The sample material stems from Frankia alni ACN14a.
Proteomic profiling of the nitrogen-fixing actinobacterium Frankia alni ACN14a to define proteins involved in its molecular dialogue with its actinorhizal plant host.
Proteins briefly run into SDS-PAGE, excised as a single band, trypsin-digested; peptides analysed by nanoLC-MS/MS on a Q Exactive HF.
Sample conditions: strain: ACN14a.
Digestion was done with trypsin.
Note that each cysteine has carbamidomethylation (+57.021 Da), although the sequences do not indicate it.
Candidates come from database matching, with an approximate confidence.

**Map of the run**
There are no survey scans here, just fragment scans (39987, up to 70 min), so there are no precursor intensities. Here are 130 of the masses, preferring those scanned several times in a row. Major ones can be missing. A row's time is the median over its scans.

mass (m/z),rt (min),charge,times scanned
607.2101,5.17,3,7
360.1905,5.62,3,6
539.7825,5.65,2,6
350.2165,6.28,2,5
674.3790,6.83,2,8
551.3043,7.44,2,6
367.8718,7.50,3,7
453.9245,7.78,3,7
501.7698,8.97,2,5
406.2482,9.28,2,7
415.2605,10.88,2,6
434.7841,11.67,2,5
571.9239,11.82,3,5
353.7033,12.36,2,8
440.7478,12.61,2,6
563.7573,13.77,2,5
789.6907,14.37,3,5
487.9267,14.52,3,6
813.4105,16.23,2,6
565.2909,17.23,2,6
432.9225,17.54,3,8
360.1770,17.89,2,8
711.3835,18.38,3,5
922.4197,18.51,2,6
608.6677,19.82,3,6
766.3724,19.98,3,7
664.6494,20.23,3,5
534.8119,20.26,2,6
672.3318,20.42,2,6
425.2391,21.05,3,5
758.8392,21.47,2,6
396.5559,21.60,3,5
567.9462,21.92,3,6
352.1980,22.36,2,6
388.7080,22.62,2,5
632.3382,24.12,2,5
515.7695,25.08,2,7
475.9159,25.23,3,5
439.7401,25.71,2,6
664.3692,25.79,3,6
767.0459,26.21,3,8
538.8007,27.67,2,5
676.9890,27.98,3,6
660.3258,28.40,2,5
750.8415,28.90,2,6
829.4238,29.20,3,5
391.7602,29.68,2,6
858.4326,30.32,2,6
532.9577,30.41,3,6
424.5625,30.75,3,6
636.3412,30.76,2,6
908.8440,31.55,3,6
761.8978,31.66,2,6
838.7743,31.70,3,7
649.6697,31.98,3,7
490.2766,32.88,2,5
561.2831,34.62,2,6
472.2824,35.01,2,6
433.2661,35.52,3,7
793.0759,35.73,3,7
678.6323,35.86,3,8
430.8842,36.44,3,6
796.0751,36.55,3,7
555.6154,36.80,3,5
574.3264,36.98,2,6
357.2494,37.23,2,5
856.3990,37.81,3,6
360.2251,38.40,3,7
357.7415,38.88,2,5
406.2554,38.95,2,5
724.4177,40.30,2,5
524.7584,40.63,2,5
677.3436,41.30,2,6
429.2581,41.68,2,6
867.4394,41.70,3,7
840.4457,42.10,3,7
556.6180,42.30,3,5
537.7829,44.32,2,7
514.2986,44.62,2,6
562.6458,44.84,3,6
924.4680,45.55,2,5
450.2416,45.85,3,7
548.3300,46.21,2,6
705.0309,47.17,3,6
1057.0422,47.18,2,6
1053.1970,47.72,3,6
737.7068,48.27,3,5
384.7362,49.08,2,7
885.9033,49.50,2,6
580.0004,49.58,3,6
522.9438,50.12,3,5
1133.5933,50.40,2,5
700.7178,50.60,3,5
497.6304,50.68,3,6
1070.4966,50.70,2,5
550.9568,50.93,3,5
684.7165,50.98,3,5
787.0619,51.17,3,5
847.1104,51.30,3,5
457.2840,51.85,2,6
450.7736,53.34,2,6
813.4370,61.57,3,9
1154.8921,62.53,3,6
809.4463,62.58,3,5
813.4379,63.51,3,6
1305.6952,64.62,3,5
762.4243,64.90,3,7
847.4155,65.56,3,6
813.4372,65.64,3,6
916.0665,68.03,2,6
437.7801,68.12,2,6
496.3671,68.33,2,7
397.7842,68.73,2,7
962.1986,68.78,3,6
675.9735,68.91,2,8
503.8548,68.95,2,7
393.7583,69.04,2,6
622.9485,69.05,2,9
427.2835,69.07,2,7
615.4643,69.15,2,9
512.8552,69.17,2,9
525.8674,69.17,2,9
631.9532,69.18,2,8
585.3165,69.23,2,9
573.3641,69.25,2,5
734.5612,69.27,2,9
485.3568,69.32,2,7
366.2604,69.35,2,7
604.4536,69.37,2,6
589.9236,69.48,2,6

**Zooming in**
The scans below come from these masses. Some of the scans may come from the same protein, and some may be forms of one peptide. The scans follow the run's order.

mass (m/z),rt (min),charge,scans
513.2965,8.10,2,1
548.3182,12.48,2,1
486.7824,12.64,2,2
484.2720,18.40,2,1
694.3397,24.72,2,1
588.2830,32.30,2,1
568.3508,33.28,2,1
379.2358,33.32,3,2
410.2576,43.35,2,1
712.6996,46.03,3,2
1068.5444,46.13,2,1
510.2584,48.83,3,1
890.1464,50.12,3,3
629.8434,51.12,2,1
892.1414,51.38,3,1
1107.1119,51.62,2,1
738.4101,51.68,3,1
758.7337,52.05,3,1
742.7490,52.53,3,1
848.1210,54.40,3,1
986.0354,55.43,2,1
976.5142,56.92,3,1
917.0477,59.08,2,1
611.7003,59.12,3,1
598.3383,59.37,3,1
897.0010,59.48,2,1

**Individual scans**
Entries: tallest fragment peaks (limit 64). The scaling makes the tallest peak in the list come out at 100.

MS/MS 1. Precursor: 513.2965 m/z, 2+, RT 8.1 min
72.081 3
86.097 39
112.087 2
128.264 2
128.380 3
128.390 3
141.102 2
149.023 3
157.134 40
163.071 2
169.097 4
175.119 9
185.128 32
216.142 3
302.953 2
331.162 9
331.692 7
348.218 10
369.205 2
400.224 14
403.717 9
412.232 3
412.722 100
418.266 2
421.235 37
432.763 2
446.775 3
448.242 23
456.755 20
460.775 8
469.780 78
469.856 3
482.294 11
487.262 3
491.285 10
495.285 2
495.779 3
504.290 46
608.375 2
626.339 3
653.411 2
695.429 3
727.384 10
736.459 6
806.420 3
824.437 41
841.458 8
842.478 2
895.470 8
Candidate: IAPTRRPAGS
Confidence: firm, 99%
Annotated peaks:
mz,ion
86.097,imm(L/I)
112.087,imm(R-17)
141.102,int. AP-28
157.134,a2
163.071,y2
169.097,int. AP
185.128,b2
331.162,y4
348.218,b6(2+)
412.232,y8-18(2+)
412.722,y8-17(2+)
421.235,y8(2+)
448.242,y9-17(2+)
456.755,y9(2+)
460.775,b9(2+)
487.262,y5
504.290,precursor-18(2+)
626.339,y6-17
695.429,b6
727.384,y7-17
824.437,y8-17
841.458,y8
895.470,y9-17

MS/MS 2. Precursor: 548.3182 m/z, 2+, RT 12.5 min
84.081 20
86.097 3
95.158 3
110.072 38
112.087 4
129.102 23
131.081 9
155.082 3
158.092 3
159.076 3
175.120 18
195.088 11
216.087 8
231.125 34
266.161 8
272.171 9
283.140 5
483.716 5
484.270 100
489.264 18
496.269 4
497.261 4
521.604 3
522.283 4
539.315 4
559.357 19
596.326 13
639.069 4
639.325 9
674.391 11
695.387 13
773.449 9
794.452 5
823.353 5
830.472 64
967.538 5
Candidate: KHGVDTAIVR
Confidence: firm, 99%
Annotated peaks:
mz,ion
84.081,imm(K-17)
86.097,imm(L/I)
110.072,imm(H)
112.087,imm(R-17)
158.092,y1-17
175.120,y1
195.088,int. HG
266.161,b2
484.270,y9(2+)
539.315,precursor-18(2+)
559.357,y5
674.391,y6
773.449,y7
830.472,y8
967.538,y9

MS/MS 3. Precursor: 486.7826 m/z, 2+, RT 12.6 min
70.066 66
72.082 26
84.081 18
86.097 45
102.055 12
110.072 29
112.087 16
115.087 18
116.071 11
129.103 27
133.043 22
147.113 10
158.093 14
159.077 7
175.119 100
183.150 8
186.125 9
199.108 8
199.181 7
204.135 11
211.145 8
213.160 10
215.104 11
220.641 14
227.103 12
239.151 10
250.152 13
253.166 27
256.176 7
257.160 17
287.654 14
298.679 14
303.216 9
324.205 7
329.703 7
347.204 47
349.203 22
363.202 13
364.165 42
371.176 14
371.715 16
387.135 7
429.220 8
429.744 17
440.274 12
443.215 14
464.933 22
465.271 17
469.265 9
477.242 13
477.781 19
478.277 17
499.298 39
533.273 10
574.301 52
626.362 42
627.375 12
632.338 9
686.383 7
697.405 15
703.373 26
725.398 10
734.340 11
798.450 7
Candidate: LRAVADATR
Confidence: firm, 99%
Annotated peaks:
mz,ion
72.082,imm(V)
86.097,imm(L/I)
112.087,imm(R-17)
158.093,y1-17
175.119,y1
253.166,b2-17
324.205,b3-17
347.204,y3
349.203,b7(2+)
477.781,precursor-18(2+)
533.273,y5
626.362,b6
632.338,y6
697.405,b7
703.373,y7
798.450,b8
Likely interfering peptide: VRKDPECPLCGK (3+, m/z 486.91): y1 147.113, y2 204.135, b2 256.176, y3 364.165, b4 499.298, y5 574.301, b6 725.398

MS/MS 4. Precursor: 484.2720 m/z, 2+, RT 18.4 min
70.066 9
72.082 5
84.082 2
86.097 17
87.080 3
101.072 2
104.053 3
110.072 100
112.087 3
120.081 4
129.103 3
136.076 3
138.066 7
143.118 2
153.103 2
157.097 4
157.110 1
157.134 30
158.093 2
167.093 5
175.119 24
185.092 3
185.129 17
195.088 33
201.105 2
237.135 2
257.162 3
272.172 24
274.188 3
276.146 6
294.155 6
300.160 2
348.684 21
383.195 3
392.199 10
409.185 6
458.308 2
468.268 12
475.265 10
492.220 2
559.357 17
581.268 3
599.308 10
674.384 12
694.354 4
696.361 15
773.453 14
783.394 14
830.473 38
Relative to scan 2, the neutral mass is about 128.09 Da lighter. Shared peaks include that scan's y1, y5, y6, y7 and y8.
Candidate: HGVDTAIVR
Confidence: firm, 99%
Annotated peaks:
mz,ion
72.082,imm(V)
86.097,imm(L/I)
110.072,imm(H)
112.087,imm(R-17)
129.103,int. GV-28
157.097,int. GV
157.110,y1-18
157.134,int. AI-28
158.093,y1-17
167.093,a2
175.119,y1
185.129,int. AI
195.088,b2
257.162,y2-17
274.188,y2
276.146,b3-18
294.155,b3
409.185,b4
458.308,y4
475.265,precursor-18(2+)
492.220,b5-18
559.357,y5
581.268,b6
674.384,y6
694.354,b7
773.453,y7
830.473,y8

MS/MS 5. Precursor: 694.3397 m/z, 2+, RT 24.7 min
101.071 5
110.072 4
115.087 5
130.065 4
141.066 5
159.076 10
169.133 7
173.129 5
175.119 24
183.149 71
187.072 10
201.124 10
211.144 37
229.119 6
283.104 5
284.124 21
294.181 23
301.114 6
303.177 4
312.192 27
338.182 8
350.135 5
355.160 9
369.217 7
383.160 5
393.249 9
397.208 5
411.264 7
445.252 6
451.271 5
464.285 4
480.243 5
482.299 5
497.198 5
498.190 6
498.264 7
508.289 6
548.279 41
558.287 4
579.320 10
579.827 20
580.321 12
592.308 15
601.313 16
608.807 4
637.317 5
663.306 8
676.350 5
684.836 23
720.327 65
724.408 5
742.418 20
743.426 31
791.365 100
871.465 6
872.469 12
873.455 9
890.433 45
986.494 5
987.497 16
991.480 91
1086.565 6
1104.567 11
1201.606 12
Candidate: GEPITVAGDGSQTR
Confidence: good, 90%
Annotated peaks:
mz,ion
101.071,imm(Q)
159.076,a2
173.129,int. TV-28
175.119,y1
183.149,int. PI-28
187.072,b2
201.124,int. TV
211.144,int. PI
284.124,b3
294.181,int. PIT-18
301.114,int. AGDG
312.192,int. PIT
369.217,a4
397.208,b4
480.243,b5-18
482.299,int. PITVA
548.279,y5
592.308,y12-18(2+)
601.313,y12(2+)
663.306,y6
720.327,y7
791.365,y8
890.433,y9
991.480,y10
1104.567,y11

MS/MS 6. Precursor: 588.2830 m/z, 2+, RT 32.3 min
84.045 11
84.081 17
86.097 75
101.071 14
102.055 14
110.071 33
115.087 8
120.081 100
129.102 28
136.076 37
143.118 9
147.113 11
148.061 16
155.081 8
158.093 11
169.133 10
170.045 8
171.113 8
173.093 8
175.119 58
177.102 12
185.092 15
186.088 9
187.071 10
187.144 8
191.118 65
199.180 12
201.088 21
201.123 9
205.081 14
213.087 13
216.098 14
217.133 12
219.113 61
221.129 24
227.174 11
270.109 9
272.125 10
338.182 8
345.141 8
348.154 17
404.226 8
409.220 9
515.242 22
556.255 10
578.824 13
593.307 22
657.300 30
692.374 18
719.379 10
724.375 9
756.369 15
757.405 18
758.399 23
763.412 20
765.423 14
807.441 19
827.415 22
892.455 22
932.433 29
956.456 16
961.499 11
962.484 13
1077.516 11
Candidate: FAEAVTM(ox)AYR selected as M+1
Confidence: firm, 99%
Annotated peaks:
mz,ion
84.045,imm(E-18)
102.055,imm(E)
120.081,imm(F)
136.076,imm(Y)
158.093,y1-17
175.119,y1
191.118,a2
219.113,b2
272.125,int. AEA
338.182,y2
348.154,b3
409.220,y3
556.255,y4
593.307,y5-64
657.300,y5
692.374,y6-64
756.369,y6
763.412,y7-64
827.415,y7
892.455,y8-64
956.456,y8

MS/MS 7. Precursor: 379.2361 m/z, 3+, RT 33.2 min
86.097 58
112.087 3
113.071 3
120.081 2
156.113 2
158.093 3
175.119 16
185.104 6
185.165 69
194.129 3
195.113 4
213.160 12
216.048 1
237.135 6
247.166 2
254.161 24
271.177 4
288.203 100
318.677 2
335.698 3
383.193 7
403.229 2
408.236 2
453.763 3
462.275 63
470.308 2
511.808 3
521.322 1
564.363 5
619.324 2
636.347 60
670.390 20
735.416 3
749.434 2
Candidate: LVPRPGLDLR
Confidence: firm, 99%
Annotated peaks:
mz,ion
86.097,imm(L/I)
112.087,imm(R-17)
158.093,y1-17
175.119,y1
185.165,a2
213.160,b2
254.161,int. PR
271.177,y2-17
288.203,y2
335.698,y6(2+)
383.193,int. PGLD
403.229,y3
408.236,int. PRPG
453.763,y8-17(2+)
462.275,y8(2+)
511.808,y9(2+)
521.322,int. PRPGL
636.347,int. PRPGLD
670.390,y6

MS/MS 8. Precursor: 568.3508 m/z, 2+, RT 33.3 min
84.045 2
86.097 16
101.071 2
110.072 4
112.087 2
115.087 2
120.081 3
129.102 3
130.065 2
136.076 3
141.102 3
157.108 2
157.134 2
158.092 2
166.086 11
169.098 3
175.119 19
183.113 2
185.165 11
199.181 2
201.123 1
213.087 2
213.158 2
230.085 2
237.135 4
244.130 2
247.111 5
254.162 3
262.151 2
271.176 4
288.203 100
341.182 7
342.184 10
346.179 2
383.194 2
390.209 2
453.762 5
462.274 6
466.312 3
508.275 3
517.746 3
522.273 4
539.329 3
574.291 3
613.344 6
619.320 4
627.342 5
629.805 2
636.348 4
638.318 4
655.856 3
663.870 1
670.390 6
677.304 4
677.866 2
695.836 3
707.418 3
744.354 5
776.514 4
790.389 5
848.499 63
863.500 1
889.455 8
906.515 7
The same neutral mass as scan 7, in a different charge state and at about the same time. Shared peaks include that scan's b2, y1, y2, y6 and y8(2+).
Candidate: LVPRPGLDLR
Confidence: good, 90%
Annotated peaks:
mz,ion
86.097,imm(L/I)
112.087,imm(R-17)
157.108,y1-18
158.092,y1-17
175.119,y1
185.165,a2
213.158,b2
254.162,int. PR
271.176,y2-17
288.203,y2
383.194,int. PGLD
453.762,y8-17(2+)
462.274,y8(2+)
466.312,b4
636.348,int. PRPGLD
670.390,y6
848.499,b8
906.515,y8-17
Likely interfering peptide: VM(ox)VICDNLR (2+, m/z 568.28): b2 247.111, b3 346.179, y5 677.304, y6 790.389, y7 889.455

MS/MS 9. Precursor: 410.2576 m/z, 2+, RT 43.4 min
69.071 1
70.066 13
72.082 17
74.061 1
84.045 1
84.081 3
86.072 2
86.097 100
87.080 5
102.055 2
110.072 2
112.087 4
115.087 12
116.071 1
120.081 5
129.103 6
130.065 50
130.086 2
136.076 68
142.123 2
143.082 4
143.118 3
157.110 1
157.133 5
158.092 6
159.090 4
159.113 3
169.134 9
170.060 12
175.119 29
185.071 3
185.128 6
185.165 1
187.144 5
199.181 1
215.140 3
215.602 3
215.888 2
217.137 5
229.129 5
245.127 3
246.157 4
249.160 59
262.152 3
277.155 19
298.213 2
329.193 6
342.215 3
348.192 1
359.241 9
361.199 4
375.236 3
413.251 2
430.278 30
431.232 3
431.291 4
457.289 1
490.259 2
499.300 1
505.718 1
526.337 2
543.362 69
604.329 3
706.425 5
Candidate: LYLALAR
Confidence: firm, 99%
Annotated peaks:
mz,ion
86.097,imm(L/I)
112.087,imm(R-17)
136.076,imm(Y)
157.110,y1-18
157.133,int. LA-28
158.092,y1-17
175.119,y1
185.128,int. LA
229.129,y2-17
246.157,y2
249.160,a2
277.155,b2
298.213,int. LAL
342.215,y3-17
348.192,int. YLA
359.241,y3
413.251,y4-17
430.278,y4
526.337,y5-17
543.362,y5
706.425,y6

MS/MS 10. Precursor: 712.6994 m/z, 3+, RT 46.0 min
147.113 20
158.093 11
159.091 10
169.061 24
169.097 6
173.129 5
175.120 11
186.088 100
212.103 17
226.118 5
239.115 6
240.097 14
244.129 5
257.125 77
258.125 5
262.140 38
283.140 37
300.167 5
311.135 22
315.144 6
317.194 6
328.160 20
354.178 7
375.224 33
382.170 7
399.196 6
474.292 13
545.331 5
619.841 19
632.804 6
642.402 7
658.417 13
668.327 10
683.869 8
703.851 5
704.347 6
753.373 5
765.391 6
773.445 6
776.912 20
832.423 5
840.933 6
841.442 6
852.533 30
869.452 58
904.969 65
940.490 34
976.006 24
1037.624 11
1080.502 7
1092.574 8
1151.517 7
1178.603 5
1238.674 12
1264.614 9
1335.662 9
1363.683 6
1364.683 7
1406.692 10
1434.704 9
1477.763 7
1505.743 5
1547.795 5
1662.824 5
Candidate: ANAAAGQWQPRPDDLAVLDK
Confidence: firm, 99%
Annotated peaks:
mz,ion
147.113,y1
158.093,a2
159.091,imm(W)
169.061,b2-17
186.088,b2
226.118,int. QP
239.115,b3-18
240.097,b3-17
244.129,y2-18
257.125,b3
262.140,y2
300.167,a4
311.135,b4-17
315.144,int. QW
328.160,b4
375.224,y3
382.170,b5-17
399.196,b5
474.292,y4
545.331,y5
619.841,y11(2+)
658.417,y6
683.869,y12(2+)
773.445,y7
776.912,y13(2+)
832.423,y14-17(2+)
840.933,y14(2+)
841.442,y14(2+) M+1
869.452,y15(2+)
904.969,y16(2+)
940.490,y17(2+)
976.006,y18(2+)
1238.674,y11

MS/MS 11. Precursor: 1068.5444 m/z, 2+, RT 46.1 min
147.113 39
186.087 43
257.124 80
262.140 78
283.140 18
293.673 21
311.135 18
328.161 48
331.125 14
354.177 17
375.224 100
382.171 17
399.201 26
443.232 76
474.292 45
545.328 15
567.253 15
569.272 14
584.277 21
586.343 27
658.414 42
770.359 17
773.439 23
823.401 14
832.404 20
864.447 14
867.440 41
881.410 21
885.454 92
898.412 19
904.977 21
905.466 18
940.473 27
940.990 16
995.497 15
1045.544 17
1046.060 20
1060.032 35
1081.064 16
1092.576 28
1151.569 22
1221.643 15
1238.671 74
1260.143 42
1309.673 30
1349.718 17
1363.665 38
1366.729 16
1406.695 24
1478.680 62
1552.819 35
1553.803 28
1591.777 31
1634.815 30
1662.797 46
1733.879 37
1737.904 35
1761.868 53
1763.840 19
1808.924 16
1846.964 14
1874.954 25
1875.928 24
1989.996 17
The same neutral mass as scan 10, in a different charge state and at about the same time. The peaks in common include that scan's y3, y4, y5, y6, y7, y11, y16(2+) and y17(2+).
Candidate: ANAAAGQWQPRPDDLAVLDK
Confidence: firm, 99%
Annotated peaks:
mz,ion
147.113,y1
186.087,b2
257.124,b3
262.140,y2
311.135,b4-17
328.161,b4
375.224,y3
382.171,b5-17
399.201,b5
474.292,y4
545.328,y5
567.253,b7-17
584.277,b7
658.414,y6
770.359,b8
773.439,y7
823.401,b16-17(2+)
898.412,b9
904.977,y16(2+)
940.473,y17(2+)
995.497,b19(2+)
1060.032,precursor-17(2+)
1151.569,b11
1221.643,y11-17
1238.671,y11
1349.718,y12-17
1363.665,b13
1366.729,y12
1478.680,b14
1552.819,y13
1591.777,b15
1662.797,b16
1733.879,a17
1737.904,y15
1761.868,b17
1808.924,y16
1846.964,a18
1874.954,b18
1989.996,b19

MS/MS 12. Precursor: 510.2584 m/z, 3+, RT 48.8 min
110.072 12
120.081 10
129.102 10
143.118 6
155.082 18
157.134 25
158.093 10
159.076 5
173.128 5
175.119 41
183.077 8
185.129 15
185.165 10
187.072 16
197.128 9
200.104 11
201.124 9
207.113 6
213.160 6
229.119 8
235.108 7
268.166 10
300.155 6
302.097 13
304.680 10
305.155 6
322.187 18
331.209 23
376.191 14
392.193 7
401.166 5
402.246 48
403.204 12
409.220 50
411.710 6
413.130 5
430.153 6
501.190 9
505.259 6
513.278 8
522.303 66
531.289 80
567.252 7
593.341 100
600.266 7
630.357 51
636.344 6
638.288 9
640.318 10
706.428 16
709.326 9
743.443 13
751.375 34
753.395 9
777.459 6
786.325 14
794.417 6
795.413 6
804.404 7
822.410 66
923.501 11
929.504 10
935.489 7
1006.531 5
Candidate: AQDDAVGELVEAGVR
Confidence: firm, 99%
Annotated peaks:
mz,ion
158.093,y1-17
175.119,y1
183.077,b2-17
200.104,b2
300.155,int. GEL
302.097,int. DDA
331.209,y3
401.166,int. DDAV
402.246,y4
413.130,b4-17
430.153,b4
501.190,b5
513.278,y5-18
531.289,y5
600.266,b6
630.357,y6
743.443,y7
786.325,b8
929.504,y9
Likely interfering peptide: LAHGGSIDALALSFR (3+, m/z 509.95): b2 185.129, b3 322.187, y3 409.220, y4 522.303, y5 593.341, b7 636.344, y6 706.428, b8 751.375, y7 777.459, b9 822.410, b10 935.489, b11 1006.531

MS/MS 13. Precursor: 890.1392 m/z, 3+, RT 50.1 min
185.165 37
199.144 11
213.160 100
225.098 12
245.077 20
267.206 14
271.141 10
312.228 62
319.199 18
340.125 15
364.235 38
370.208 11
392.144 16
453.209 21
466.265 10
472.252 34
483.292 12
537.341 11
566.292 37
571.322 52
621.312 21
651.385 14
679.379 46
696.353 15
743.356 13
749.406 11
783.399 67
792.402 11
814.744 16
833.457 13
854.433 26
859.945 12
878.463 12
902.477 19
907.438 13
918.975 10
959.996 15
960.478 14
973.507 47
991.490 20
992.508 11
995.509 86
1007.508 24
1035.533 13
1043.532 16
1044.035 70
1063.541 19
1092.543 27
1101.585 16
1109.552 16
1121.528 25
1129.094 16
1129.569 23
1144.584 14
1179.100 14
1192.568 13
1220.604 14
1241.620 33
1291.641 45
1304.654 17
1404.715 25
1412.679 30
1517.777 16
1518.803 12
Candidate: LLHSDLPGPVNIGNPHEMSILDTAK
Confidence: good, 90%
Annotated peaks:
mz,ion
319.199,y3
340.125,int. HSD
364.235,b3
453.209,int. LHSD
566.292,b5
621.312,y11(2+)
651.385,a6
679.379,b6
814.744,y23(3+)
833.457,b8
878.463,y8
995.509,y19(2+)
1007.508,y9
1043.532,y20-17(2+)
1109.552,y21(2+)
1144.584,y10
1241.620,y11
1412.679,y13
Likely interfering peptide: VLVVGNPANTNALIAQTHAPDVPAER (3+, m/z 889.81): b2 213.160, b3 312.228, y4 472.252, y5 571.322, y7 783.399, y8 854.433, y9 991.490, y10 1092.543, y11 1220.604, y12 1291.641, y13 1404.715

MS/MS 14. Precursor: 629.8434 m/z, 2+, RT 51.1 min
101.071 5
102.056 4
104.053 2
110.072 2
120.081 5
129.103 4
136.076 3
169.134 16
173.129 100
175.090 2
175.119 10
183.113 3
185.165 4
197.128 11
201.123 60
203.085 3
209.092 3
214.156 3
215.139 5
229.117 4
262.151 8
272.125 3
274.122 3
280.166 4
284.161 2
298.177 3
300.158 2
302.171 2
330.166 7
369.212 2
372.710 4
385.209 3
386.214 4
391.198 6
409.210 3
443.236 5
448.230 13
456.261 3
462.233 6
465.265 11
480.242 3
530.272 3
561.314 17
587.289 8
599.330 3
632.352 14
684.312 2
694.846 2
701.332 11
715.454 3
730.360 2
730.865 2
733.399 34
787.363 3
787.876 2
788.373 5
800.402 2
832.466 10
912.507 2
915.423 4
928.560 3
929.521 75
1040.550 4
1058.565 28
Candidate: TVEPVTALWSR
Confidence: firm, 99%
Annotated peaks:
mz,ion
102.056,imm(E)
169.134,int. PV-28
173.129,a2
175.119,y1
183.113,b2-18
197.128,int. PV
201.123,b2
229.117,int. VE
262.151,y2
280.166,int. PVT-18
298.177,int. PVT
302.171,a3
330.166,b3
369.212,int. PVTA
409.210,b4-18
448.230,y3
456.261,y8-18(2+)
465.265,y8(2+)
561.314,y4
632.352,y5
733.399,y6
832.466,y7
929.521,y8
1040.550,y9-18
1058.565,y9
Likely interfering peptide: MAAELGVDLADVNGSGPGGR (3+, m/z 629.31): b2 203.085, b3 274.122, y4 386.214, y5 443.236, y6 530.272, y7 587.289, y8 701.332, b8 787.363, y9 800.402, y10 915.423

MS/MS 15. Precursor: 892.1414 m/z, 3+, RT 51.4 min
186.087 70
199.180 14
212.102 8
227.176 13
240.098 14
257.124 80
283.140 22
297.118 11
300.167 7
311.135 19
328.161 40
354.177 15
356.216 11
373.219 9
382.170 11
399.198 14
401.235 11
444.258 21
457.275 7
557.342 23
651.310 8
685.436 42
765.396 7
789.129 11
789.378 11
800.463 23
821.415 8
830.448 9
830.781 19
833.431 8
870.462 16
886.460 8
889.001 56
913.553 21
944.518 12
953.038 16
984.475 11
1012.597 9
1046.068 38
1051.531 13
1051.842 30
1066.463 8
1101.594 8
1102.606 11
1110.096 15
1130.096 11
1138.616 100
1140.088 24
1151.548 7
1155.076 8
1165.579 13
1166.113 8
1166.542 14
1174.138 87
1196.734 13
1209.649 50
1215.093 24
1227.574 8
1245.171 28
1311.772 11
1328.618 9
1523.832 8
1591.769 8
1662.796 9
Against scan 10, this peptide measures about 538.33 Da heavier. The peaks in common include scan 10's b2, b3, b4 and b5. Moved by the same mass: scan 10's y1 to 685.436 (y6 here), y2 to 800.463 (y7 here), y3 to 913.553 (y8 here), y4 to 1012.597 (y9 here), y6 to 1196.734 (y11 here).
Candidate: ANAAAGQWQPRPDDLAVLDKIAPTR
Confidence: firm, 99%
Annotated peaks:
mz,ion
186.087,b2
240.098,b3-17
257.124,b3
300.167,a4
311.135,b4-17
328.161,b4
373.219,y3
382.170,b5-17
399.198,b5
444.258,y4
457.275,y8(2+)
557.342,y5
685.436,y6
800.463,y7
830.448,y23(3+)
830.781,y23(3+) M+1
886.460,precursor-17(3+)
889.001,y16(2+)
913.553,y8
944.518,y17-17(2+)
953.038,y17(2+)
1012.597,y9
1046.068,y18(2+)
1101.594,y19-17(2+)
1110.096,y19(2+)
1130.096,y20-17(2+)
1138.616,y20(2+)
1174.138,y21(2+)
1196.734,y11
1209.649,y22(2+)
1245.171,y23(2+)
1311.772,y12
1523.832,y14
1591.769,b15
1662.796,b16
Likely interfering peptide: IIEVTNEYAVFDQGGK (2+, m/z 891.95): b2 227.176, b3 356.216, y6 651.310, y8 821.415, y9 984.475, y12 1328.618

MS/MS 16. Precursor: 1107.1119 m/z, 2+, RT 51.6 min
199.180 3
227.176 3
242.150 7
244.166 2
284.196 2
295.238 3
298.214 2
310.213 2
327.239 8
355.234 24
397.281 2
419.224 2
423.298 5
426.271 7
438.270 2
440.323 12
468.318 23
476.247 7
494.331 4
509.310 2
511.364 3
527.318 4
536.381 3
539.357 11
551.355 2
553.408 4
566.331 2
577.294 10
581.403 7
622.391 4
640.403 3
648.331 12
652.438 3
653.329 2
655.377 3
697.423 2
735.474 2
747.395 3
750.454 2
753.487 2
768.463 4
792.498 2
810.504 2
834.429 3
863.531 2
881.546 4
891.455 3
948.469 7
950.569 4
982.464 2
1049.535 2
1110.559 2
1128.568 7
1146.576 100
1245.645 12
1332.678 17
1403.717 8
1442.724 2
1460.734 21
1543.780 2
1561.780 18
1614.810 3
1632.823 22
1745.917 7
Candidate: LIAGLIATGASVPTGGSVATGGGSAK
Confidence: firm, 99%
Annotated peaks:
mz,ion
199.180,a2
227.176,b2
242.150,int. IAG
284.196,int. GLI
298.214,b3
327.239,a4
355.234,b4
419.224,y5
440.323,a5
468.318,b5
476.247,y6
553.408,a6
577.294,y7
581.403,b6
648.331,y8
652.438,b7
735.474,b8-18
747.395,y9
753.487,b8
792.498,b9-18
810.504,b9
834.429,y10
863.531,b10-18
881.546,b10
891.455,y11
948.469,y12
950.569,b11-18
1128.568,y14-18
1146.576,y14
1245.645,y15
1332.678,y16
1403.717,y17
1442.724,y18-18
1460.734,y18
1543.780,y19-18
1561.780,y19
1614.810,y20-18
1632.823,y20
1745.917,y21

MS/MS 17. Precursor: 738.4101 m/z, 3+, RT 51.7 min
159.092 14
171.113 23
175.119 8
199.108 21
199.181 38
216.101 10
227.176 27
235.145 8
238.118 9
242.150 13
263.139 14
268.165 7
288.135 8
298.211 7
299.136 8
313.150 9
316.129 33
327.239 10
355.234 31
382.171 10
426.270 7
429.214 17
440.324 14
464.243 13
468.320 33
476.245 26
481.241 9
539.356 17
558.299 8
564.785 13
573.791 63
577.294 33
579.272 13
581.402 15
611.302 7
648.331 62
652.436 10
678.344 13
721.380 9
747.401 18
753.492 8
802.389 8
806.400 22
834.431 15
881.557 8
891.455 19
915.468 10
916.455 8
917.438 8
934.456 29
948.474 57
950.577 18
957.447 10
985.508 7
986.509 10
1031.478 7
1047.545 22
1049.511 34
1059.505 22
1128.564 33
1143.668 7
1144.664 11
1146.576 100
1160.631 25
Same neutral mass as scan 16, in a different charge state and at about the same time. Shared peaks include scan 16's y6, y7, y8, y9, y10, y11, y12 and y14.
Candidate: LIAGLIATGASVPTGGSVATGGGSAK
Confidence: firm, 99%
Annotated peaks:
mz,ion
171.113,int. GL
199.108,int. PT
199.181,a2
227.176,b2
242.150,int. IAG
298.211,b3
313.150,int. PTGG
327.239,a4
355.234,b4
440.324,a5
468.320,b5
476.245,y6
564.785,y14-18(2+)
573.791,y14(2+)
577.294,y7
581.402,b6
648.331,y8
652.436,b7
747.401,y9
753.492,b8
834.431,y10
891.455,y11
948.474,y12
985.508,y24-17(2+)
1128.564,y14-18
1146.576,y14
Likely interfering peptide: WELLQQVDTSTR (2+, m/z 738.38): y1 175.119, b2 316.129, b3 429.214, y4 464.243, y5 579.272, y6 678.344, y7 806.400, y8 934.456, y9 1047.545, y10 1160.631

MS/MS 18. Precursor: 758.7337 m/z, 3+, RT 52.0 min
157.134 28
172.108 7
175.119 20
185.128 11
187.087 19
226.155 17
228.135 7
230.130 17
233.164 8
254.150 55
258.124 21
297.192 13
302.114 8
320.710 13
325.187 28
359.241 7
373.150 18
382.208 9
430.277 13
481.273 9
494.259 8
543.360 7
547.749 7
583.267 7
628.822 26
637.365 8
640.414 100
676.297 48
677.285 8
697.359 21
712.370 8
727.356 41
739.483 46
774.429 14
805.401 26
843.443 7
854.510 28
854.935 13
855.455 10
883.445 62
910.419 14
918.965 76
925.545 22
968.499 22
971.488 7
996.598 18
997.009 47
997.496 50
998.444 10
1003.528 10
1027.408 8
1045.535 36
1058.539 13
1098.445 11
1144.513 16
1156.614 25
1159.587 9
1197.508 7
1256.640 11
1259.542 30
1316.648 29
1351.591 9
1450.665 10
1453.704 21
Candidate: ALPGVAGVGVHCCAADVPLAALR
Confidence: firm, 99%
Annotated peaks:
mz,ion
157.134,a2
175.119,y1
185.128,b2
228.135,int. GVA
254.150,int. PGV
320.710,y6(2+)
325.187,int. PGVA
359.241,y3
382.208,int. PGVAG
430.277,y4
543.360,y5
640.414,y6
697.359,y21(3+)
727.356,y13(2+)
739.483,y7
805.401,y15(2+)
854.510,y8
854.935,y16(2+)
883.445,y17(2+)
918.965,y18(2+)
925.545,y9
968.499,y19(2+)
997.009,y20(2+)
1045.535,y21(2+)
1156.614,y11
1316.648,y12
1453.704,y13

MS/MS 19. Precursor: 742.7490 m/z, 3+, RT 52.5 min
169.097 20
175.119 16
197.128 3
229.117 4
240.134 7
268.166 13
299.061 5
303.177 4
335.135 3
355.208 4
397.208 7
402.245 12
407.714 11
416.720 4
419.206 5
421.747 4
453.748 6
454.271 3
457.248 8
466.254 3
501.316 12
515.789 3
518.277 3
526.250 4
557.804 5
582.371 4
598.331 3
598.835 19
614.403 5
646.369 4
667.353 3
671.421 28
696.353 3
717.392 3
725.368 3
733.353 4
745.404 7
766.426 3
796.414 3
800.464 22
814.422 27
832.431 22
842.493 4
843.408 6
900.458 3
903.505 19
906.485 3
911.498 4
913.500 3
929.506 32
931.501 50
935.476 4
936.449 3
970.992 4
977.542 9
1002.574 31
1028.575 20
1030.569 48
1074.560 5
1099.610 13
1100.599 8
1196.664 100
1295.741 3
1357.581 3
Candidate: VRTPSGFSVVPAVEEGLVVQR
Confidence: firm, 99%
Annotated peaks:
mz,ion
169.097,int. PA
175.119,y1
197.128,int. VP
229.117,int. VE
268.166,int. VPA
303.177,y2
355.208,int. RTP
397.208,int. PAVE
402.245,y3
407.714,b8-18(2+)
416.720,b8(2+)
457.248,b9-18(2+)
466.254,b9(2+)
501.316,y4
515.789,b10(2+)
526.250,int. PAVEE
598.331,b6
598.835,y11(2+)
614.403,y5
671.421,y6
745.404,b7
800.464,y7
814.422,b8-18
832.431,b8
903.505,a9
911.498,y8-18
929.506,y8
931.501,b9
1002.574,a10
1028.575,y9
1030.569,b10
1099.610,y10
1196.664,y11
1295.741,y12

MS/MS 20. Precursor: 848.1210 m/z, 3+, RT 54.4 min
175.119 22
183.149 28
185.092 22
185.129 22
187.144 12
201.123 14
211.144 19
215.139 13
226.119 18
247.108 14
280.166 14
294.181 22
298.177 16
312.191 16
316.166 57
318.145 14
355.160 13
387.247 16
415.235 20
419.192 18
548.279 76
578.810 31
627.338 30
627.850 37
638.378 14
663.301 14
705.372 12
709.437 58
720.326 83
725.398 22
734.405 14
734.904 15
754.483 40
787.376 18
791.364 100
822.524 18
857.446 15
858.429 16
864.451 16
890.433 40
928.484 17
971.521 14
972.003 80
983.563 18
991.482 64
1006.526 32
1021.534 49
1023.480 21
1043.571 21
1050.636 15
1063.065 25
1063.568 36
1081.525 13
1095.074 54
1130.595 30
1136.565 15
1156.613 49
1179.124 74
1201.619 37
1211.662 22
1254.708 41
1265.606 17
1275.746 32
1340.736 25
Candidate: AIPAFVSQALRGEPITVAGDGSQTR selected as M+1
Confidence: firm, 99%
Annotated peaks:
mz,ion
175.119,y1
183.149,int. IP-28
185.129,b2
187.144,int. IT-28
201.123,int. TV
211.144,int. IP
215.139,int. IT
294.181,int. PIT-18
312.191,int. PIT
316.166,int. PAF
415.235,int. PAFV
548.279,y5
663.301,y6
720.326,y7
791.364,y8
864.451,y17(2+)
890.433,y9
928.484,y18(2+)
972.003,y19(2+)
991.482,y10
1021.534,y20(2+)
1095.074,y21(2+)
1130.595,y22(2+)
1179.124,y23(2+)
1201.619,y12
1340.736,b13

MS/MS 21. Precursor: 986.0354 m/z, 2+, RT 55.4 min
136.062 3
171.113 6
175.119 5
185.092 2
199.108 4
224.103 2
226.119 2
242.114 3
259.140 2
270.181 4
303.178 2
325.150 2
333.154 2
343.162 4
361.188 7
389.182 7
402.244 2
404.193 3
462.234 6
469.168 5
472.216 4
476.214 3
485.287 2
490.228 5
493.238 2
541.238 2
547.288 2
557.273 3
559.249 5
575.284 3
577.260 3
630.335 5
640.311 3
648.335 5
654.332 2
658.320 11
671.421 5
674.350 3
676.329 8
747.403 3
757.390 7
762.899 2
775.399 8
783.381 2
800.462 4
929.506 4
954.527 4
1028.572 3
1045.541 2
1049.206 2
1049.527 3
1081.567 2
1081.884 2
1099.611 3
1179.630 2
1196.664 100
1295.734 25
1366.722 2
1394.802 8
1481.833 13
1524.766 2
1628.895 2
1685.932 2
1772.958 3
Relative to scan 19, this peptide measures about 255.17 Da lighter. Shared peaks include that scan's y3, y6, y7, y8, y9, y10, y11 and y12. Shifted by that mass: that scan's b6 to 343.162 (b4 here), b7 to 490.228 (b5 here), b8 to 577.260 (b6 here), b9 to 676.329 (b7 here), b10 to 775.399 (b8 here).
Candidate: TPSGFSVVPAVEEGLVVQR
Confidence: firm, 99%
Annotated peaks:
mz,ion
171.113,a2
175.119,y1
185.092,int. PS
199.108,b2
224.103,int. PSG-18
242.114,int. PSG
270.181,int. GLV
303.178,y2
325.150,b4-18
343.162,b4
389.182,int. PSGF
402.244,y3
462.234,a5
472.216,b5-18
476.214,int. PSGFS
490.228,b5
559.249,b6-18
575.284,int. PSGFSV
577.260,b6
648.335,a7
658.320,b7-18
671.421,y6
676.329,b7
747.403,a8
757.390,b8-18
775.399,b8
800.462,y7
929.506,y8
1028.572,y9
1099.611,y10
1179.630,y11-17
1196.664,y11
1295.734,y12
1394.802,y13
1481.833,y14
1628.895,y15
1685.932,y16
1772.958,y17

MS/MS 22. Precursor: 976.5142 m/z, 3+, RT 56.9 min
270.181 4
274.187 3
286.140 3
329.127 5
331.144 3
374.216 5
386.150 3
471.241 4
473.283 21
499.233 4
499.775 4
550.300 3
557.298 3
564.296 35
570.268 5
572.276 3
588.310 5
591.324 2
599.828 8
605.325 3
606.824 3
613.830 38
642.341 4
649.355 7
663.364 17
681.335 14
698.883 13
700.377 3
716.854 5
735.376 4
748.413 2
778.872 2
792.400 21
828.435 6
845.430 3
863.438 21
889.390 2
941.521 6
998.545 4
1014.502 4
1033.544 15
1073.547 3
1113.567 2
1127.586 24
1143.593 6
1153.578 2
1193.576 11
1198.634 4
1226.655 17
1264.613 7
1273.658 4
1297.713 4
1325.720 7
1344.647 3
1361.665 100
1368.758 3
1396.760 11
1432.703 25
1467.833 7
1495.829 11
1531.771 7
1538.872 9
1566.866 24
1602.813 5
Candidate: LGFRPEQLGEVVAVAPACGLAGFDVGAAR
Confidence: firm, 99%
Annotated peaks:
mz,ion
270.181,int. VVA
286.140,int. GEV
329.127,int. PAC
331.144,int. CGL
374.216,y4
386.150,int. PACG
473.283,y5
499.233,int. PACGL
499.775,b9(2+)
564.296,b10(2+)
570.268,int. PACGLA
588.310,y6
613.830,b11(2+)
663.364,b12(2+)
681.335,y14(2+)
698.883,b13(2+)
700.377,b6
716.854,y15(2+)
735.376,y7
748.413,b14(2+)
792.400,y8
828.435,b7
845.430,y9-18
863.438,y9
941.521,b8
998.545,b9
1033.544,y11
1127.586,b10
1193.576,y12
1226.655,b11
1264.613,y13
1325.720,b12
1344.647,y14-17
1361.665,y14
1368.758,a13
1396.760,b13
1432.703,y15
1467.833,a14
1495.829,b14
1531.771,y16
1538.872,a15
1566.866,b15
1602.813,y17

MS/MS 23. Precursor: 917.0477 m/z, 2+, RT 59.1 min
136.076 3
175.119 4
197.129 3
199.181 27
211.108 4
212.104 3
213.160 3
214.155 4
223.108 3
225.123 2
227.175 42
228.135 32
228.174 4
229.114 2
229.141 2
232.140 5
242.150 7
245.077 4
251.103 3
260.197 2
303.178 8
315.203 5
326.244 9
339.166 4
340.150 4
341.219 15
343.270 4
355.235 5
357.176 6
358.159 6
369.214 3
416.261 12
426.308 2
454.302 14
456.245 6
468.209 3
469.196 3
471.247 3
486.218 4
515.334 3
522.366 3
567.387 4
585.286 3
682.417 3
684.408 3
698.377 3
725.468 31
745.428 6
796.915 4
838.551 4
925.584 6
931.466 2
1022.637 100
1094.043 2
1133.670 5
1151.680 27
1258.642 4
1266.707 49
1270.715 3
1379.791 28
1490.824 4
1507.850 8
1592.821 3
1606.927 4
Candidate: LIVQLDEPSLPLVLAGR
Confidence: firm, 99%
Annotated peaks:
mz,ion
175.119,y1
199.181,a2
213.160,int. IV
214.155,int. QL-28
227.175,b2
228.135,int. VQ
232.140,y2
242.150,int. QL
245.077,int. DE
303.178,y3
326.244,b3
340.150,int. LDE-18
341.219,int. IVQ
357.176,int. QLD
358.159,int. LDE
416.261,y4
426.308,a4
454.302,b4
456.245,int. VQLD
486.218,int. QLDE
515.334,y5
567.387,b5
682.417,b6
725.468,y7
745.428,y14-18(2+)
838.551,y8
925.584,y9
1022.637,y10
1133.670,y11-18
1151.680,y11
1266.707,y12
1379.791,y13
1490.824,y14-17
1507.850,y14
1606.927,y15

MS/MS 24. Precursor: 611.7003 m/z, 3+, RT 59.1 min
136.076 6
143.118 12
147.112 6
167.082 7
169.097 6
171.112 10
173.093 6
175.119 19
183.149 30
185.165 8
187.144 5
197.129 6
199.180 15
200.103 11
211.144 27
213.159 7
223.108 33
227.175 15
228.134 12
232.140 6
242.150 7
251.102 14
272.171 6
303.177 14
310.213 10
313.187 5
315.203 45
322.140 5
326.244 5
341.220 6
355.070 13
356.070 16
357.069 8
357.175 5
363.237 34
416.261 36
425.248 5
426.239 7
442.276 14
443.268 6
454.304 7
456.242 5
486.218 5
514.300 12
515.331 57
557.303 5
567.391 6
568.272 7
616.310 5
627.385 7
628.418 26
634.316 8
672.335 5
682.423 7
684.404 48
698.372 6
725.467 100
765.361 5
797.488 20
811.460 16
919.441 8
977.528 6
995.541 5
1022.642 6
Same neutral mass as scan 23, at another charge and at about the same time. The peaks in common include that scan's b5, y1, y2, y3, y4, y5, y7 and y10.
Candidate: LIVQLDEPSLPLVLAGR
Confidence: firm, 99%
Annotated peaks:
mz,ion
175.119,y1
183.149,int. LP-28
185.165,int. IV-28
199.180,a2
211.144,int. LP
213.159,int. IV
227.175,b2
228.134,int. VQ
232.140,y2
242.150,int. QL
303.177,y3
310.213,int. PLV
326.244,b3
341.220,int. IVQ
357.175,int. QLD
363.237,y7(2+)
416.261,y4
454.304,b4
486.218,int. QLDE
515.331,y5
567.391,b5
628.418,y6
725.467,y7
811.460,b7
977.528,b9-18
995.541,b9
1022.642,y10
Likely interfering peptide: SYAQLAMATVLGIAQPAK (3+, m/z 611.67): y1 147.112, b2 251.102, y3 315.203, b3 322.140, y5 514.300, y6 627.385, b6 634.316, y7 684.404, b7 765.361, y8 797.488

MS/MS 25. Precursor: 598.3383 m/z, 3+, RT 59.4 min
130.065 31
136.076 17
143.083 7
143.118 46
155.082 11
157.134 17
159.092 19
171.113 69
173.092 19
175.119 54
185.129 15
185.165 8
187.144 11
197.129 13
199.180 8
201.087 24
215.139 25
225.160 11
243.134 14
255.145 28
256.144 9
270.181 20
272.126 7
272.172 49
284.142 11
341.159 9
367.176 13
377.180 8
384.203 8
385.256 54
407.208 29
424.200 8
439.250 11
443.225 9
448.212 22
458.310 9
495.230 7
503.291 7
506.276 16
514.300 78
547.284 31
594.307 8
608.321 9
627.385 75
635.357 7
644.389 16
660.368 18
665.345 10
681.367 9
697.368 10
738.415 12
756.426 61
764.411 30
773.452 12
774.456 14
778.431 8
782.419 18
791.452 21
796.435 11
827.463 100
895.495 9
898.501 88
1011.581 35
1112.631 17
Candidate: VAVAGPWTLAAEIELPR
Confidence: firm, 99%
Annotated peaks:
mz,ion
143.083,int. AA
143.118,a2
155.082,int. GP
157.134,int. LA-28
159.092,imm(W)
171.113,b2
173.092,int. AE-28
175.119,y1
185.129,int. LA
187.144,int. TL-28
197.129,int. TL-18
201.087,int. AE
215.139,int. TL
255.145,y2-17
256.144,int. PW-28
270.181,b3
272.126,int. AAE
272.172,y2
284.142,int. PW
341.159,int. GPW
385.256,y3
514.300,y4
627.385,y5
681.367,b7
738.415,y6-18
756.426,y6
764.411,b8-18
782.419,b8
827.463,y7
898.501,y8
1011.581,y9
1112.631,y10
Likely interfering peptide: ELFAVGDDAVLLVASDR (3+, m/z 597.32): b2 243.134, y3 377.180, y4 448.212, y5 547.284, y6 660.368, y7 773.452

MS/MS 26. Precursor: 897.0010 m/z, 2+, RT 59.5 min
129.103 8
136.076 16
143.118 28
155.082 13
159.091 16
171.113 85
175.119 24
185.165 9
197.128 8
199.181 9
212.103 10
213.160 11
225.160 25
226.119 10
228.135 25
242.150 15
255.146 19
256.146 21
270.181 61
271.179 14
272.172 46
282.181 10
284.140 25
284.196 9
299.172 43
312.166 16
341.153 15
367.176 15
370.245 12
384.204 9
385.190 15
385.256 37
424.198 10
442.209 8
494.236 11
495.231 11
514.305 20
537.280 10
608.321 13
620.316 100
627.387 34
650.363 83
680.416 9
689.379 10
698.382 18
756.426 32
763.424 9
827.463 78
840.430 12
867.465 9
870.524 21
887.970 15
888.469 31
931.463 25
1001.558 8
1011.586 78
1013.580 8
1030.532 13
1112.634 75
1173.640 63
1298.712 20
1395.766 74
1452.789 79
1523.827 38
The same neutral mass as scan 25, at another charge and at about the same time. The peaks in common include that scan's y1, y2, y3, y5, y6, y7, y9 and y10.
Candidate: VAVAGPWTLAAEIELPR
Confidence: firm, 99%
Annotated peaks:
mz,ion
143.118,a2
155.082,int. GP
159.091,imm(W)
171.113,b2
175.119,y1
226.119,int. AGP
228.135,int. VAG
242.150,int. AVA
255.146,y2-17
256.146,int. PW-28
270.181,b3
272.172,y2
284.140,int. PW
299.172,int. AVAG
367.176,int. PWT-18
385.190,int. PWT
385.256,y3
442.209,int. GPWT
627.387,y5
689.379,y12-18(2+)
698.382,y12(2+)
756.426,y6
827.463,y7
1011.586,y9
1112.634,y10
1298.712,y11
1395.766,y12
1452.789,y13
1523.827,y14

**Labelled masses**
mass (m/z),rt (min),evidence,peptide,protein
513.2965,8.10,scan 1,IAPTRRPAGS,Oxidoreductase (Q0RS45)
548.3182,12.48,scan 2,KHGVDTAIVR,rfbB
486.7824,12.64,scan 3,LRAVADATR,Uncharacterized protein (Q0RDH7)
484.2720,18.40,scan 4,HGVDTAIVR,rfbB
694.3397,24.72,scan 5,GEPITVAGDGSQTR,rfbB
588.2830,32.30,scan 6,FAEAVTM(ox)AYR selected as M+1,rfbB
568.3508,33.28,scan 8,LVPRPGLDLR,Uncharacterized protein (Q0RDH7)
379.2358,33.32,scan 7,LVPRPGLDLR,Uncharacterized protein (Q0RDH7)
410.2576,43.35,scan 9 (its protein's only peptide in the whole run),LYLALAR,Trehalose synthase (Maltose alpha-D-glucosyltransferase) (Q0RT04) (rests on one peptide)
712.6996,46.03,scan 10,ANAAAGQWQPRPDDLAVLDK,Oxidoreductase (Q0RS45)
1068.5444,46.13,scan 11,ANAAAGQWQPRPDDLAVLDK,Oxidoreductase (Q0RS45)
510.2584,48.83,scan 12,AQDDAVGELVEAGVR,Uncharacterized protein (Q0RDH7)
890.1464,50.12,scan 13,LLHSDLPGPVNIGNPHEMSILDTAK,rfbB
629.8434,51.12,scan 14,TVEPVTALWSR,Uncharacterized protein (Q0RDH7)
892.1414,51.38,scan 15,ANAAAGQWQPRPDDLAVLDKIAPTR,Oxidoreductase (Q0RS45)
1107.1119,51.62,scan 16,LIAGLIATGASVPTGGSVATGGGSAK,Uncharacterized protein (Q0RDH7)
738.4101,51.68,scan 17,LIAGLIATGASVPTGGSVATGGGSAK,Uncharacterized protein (Q0RDH7)
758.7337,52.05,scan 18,ALPGVAGVGVHCCAADVPLAALR,Uncharacterized protein (Q0RDH7)
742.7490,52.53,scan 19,VRTPSGFSVVPAVEEGLVVQR,Uncharacterized protein (Q0RDH7)
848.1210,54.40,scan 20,AIPAFVSQALRGEPITVAGDGSQTR selected as M+1,rfbB
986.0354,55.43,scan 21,TPSGFSVVPAVEEGLVVQR,Uncharacterized protein (Q0RDH7)
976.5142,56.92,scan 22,LGFRPEQLGEVVAVAPACGLAGFDVGAAR,Uncharacterized protein (Q0RDH7)
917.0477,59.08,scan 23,LIVQLDEPSLPLVLAGR,Uncharacterized protein (Q0RDH7)
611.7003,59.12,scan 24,LIVQLDEPSLPLVLAGR,Uncharacterized protein (Q0RDH7)
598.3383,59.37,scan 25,VAVAGPWTLAAEIELPR,Uncharacterized protein (Q0RDH7)
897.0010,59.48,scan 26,VAVAGPWTLAAEIELPR,Uncharacterized protein (Q0RDH7)

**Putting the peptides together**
- Scans 1, 10, 11 and 15: 3 peptides of Oxidoreductase (FRAAL0954, Q0RS45). These scans cover residues 313-342 of its 342 residues.
- Scans 2, 4, 5, 6, 13 and 20: 6 peptides of dTDP-glucose 4-6-dehydratase (rfbB, Q0RDT7). These scans cover residues 181-190, 192-201, 217-241 and 256-280 of its 346 residues.
- Scans 3, 7, 8, 12, 14, 16, 17, 18, 19, 21, 22, 23, 24, 25 and 26: 11 peptides of Uncharacterized protein (FRAAL5860, Q0RDH7). These scans cover residues 78-87, 113-129, 167-236, 253-293 and 300-339 of its 357 residues.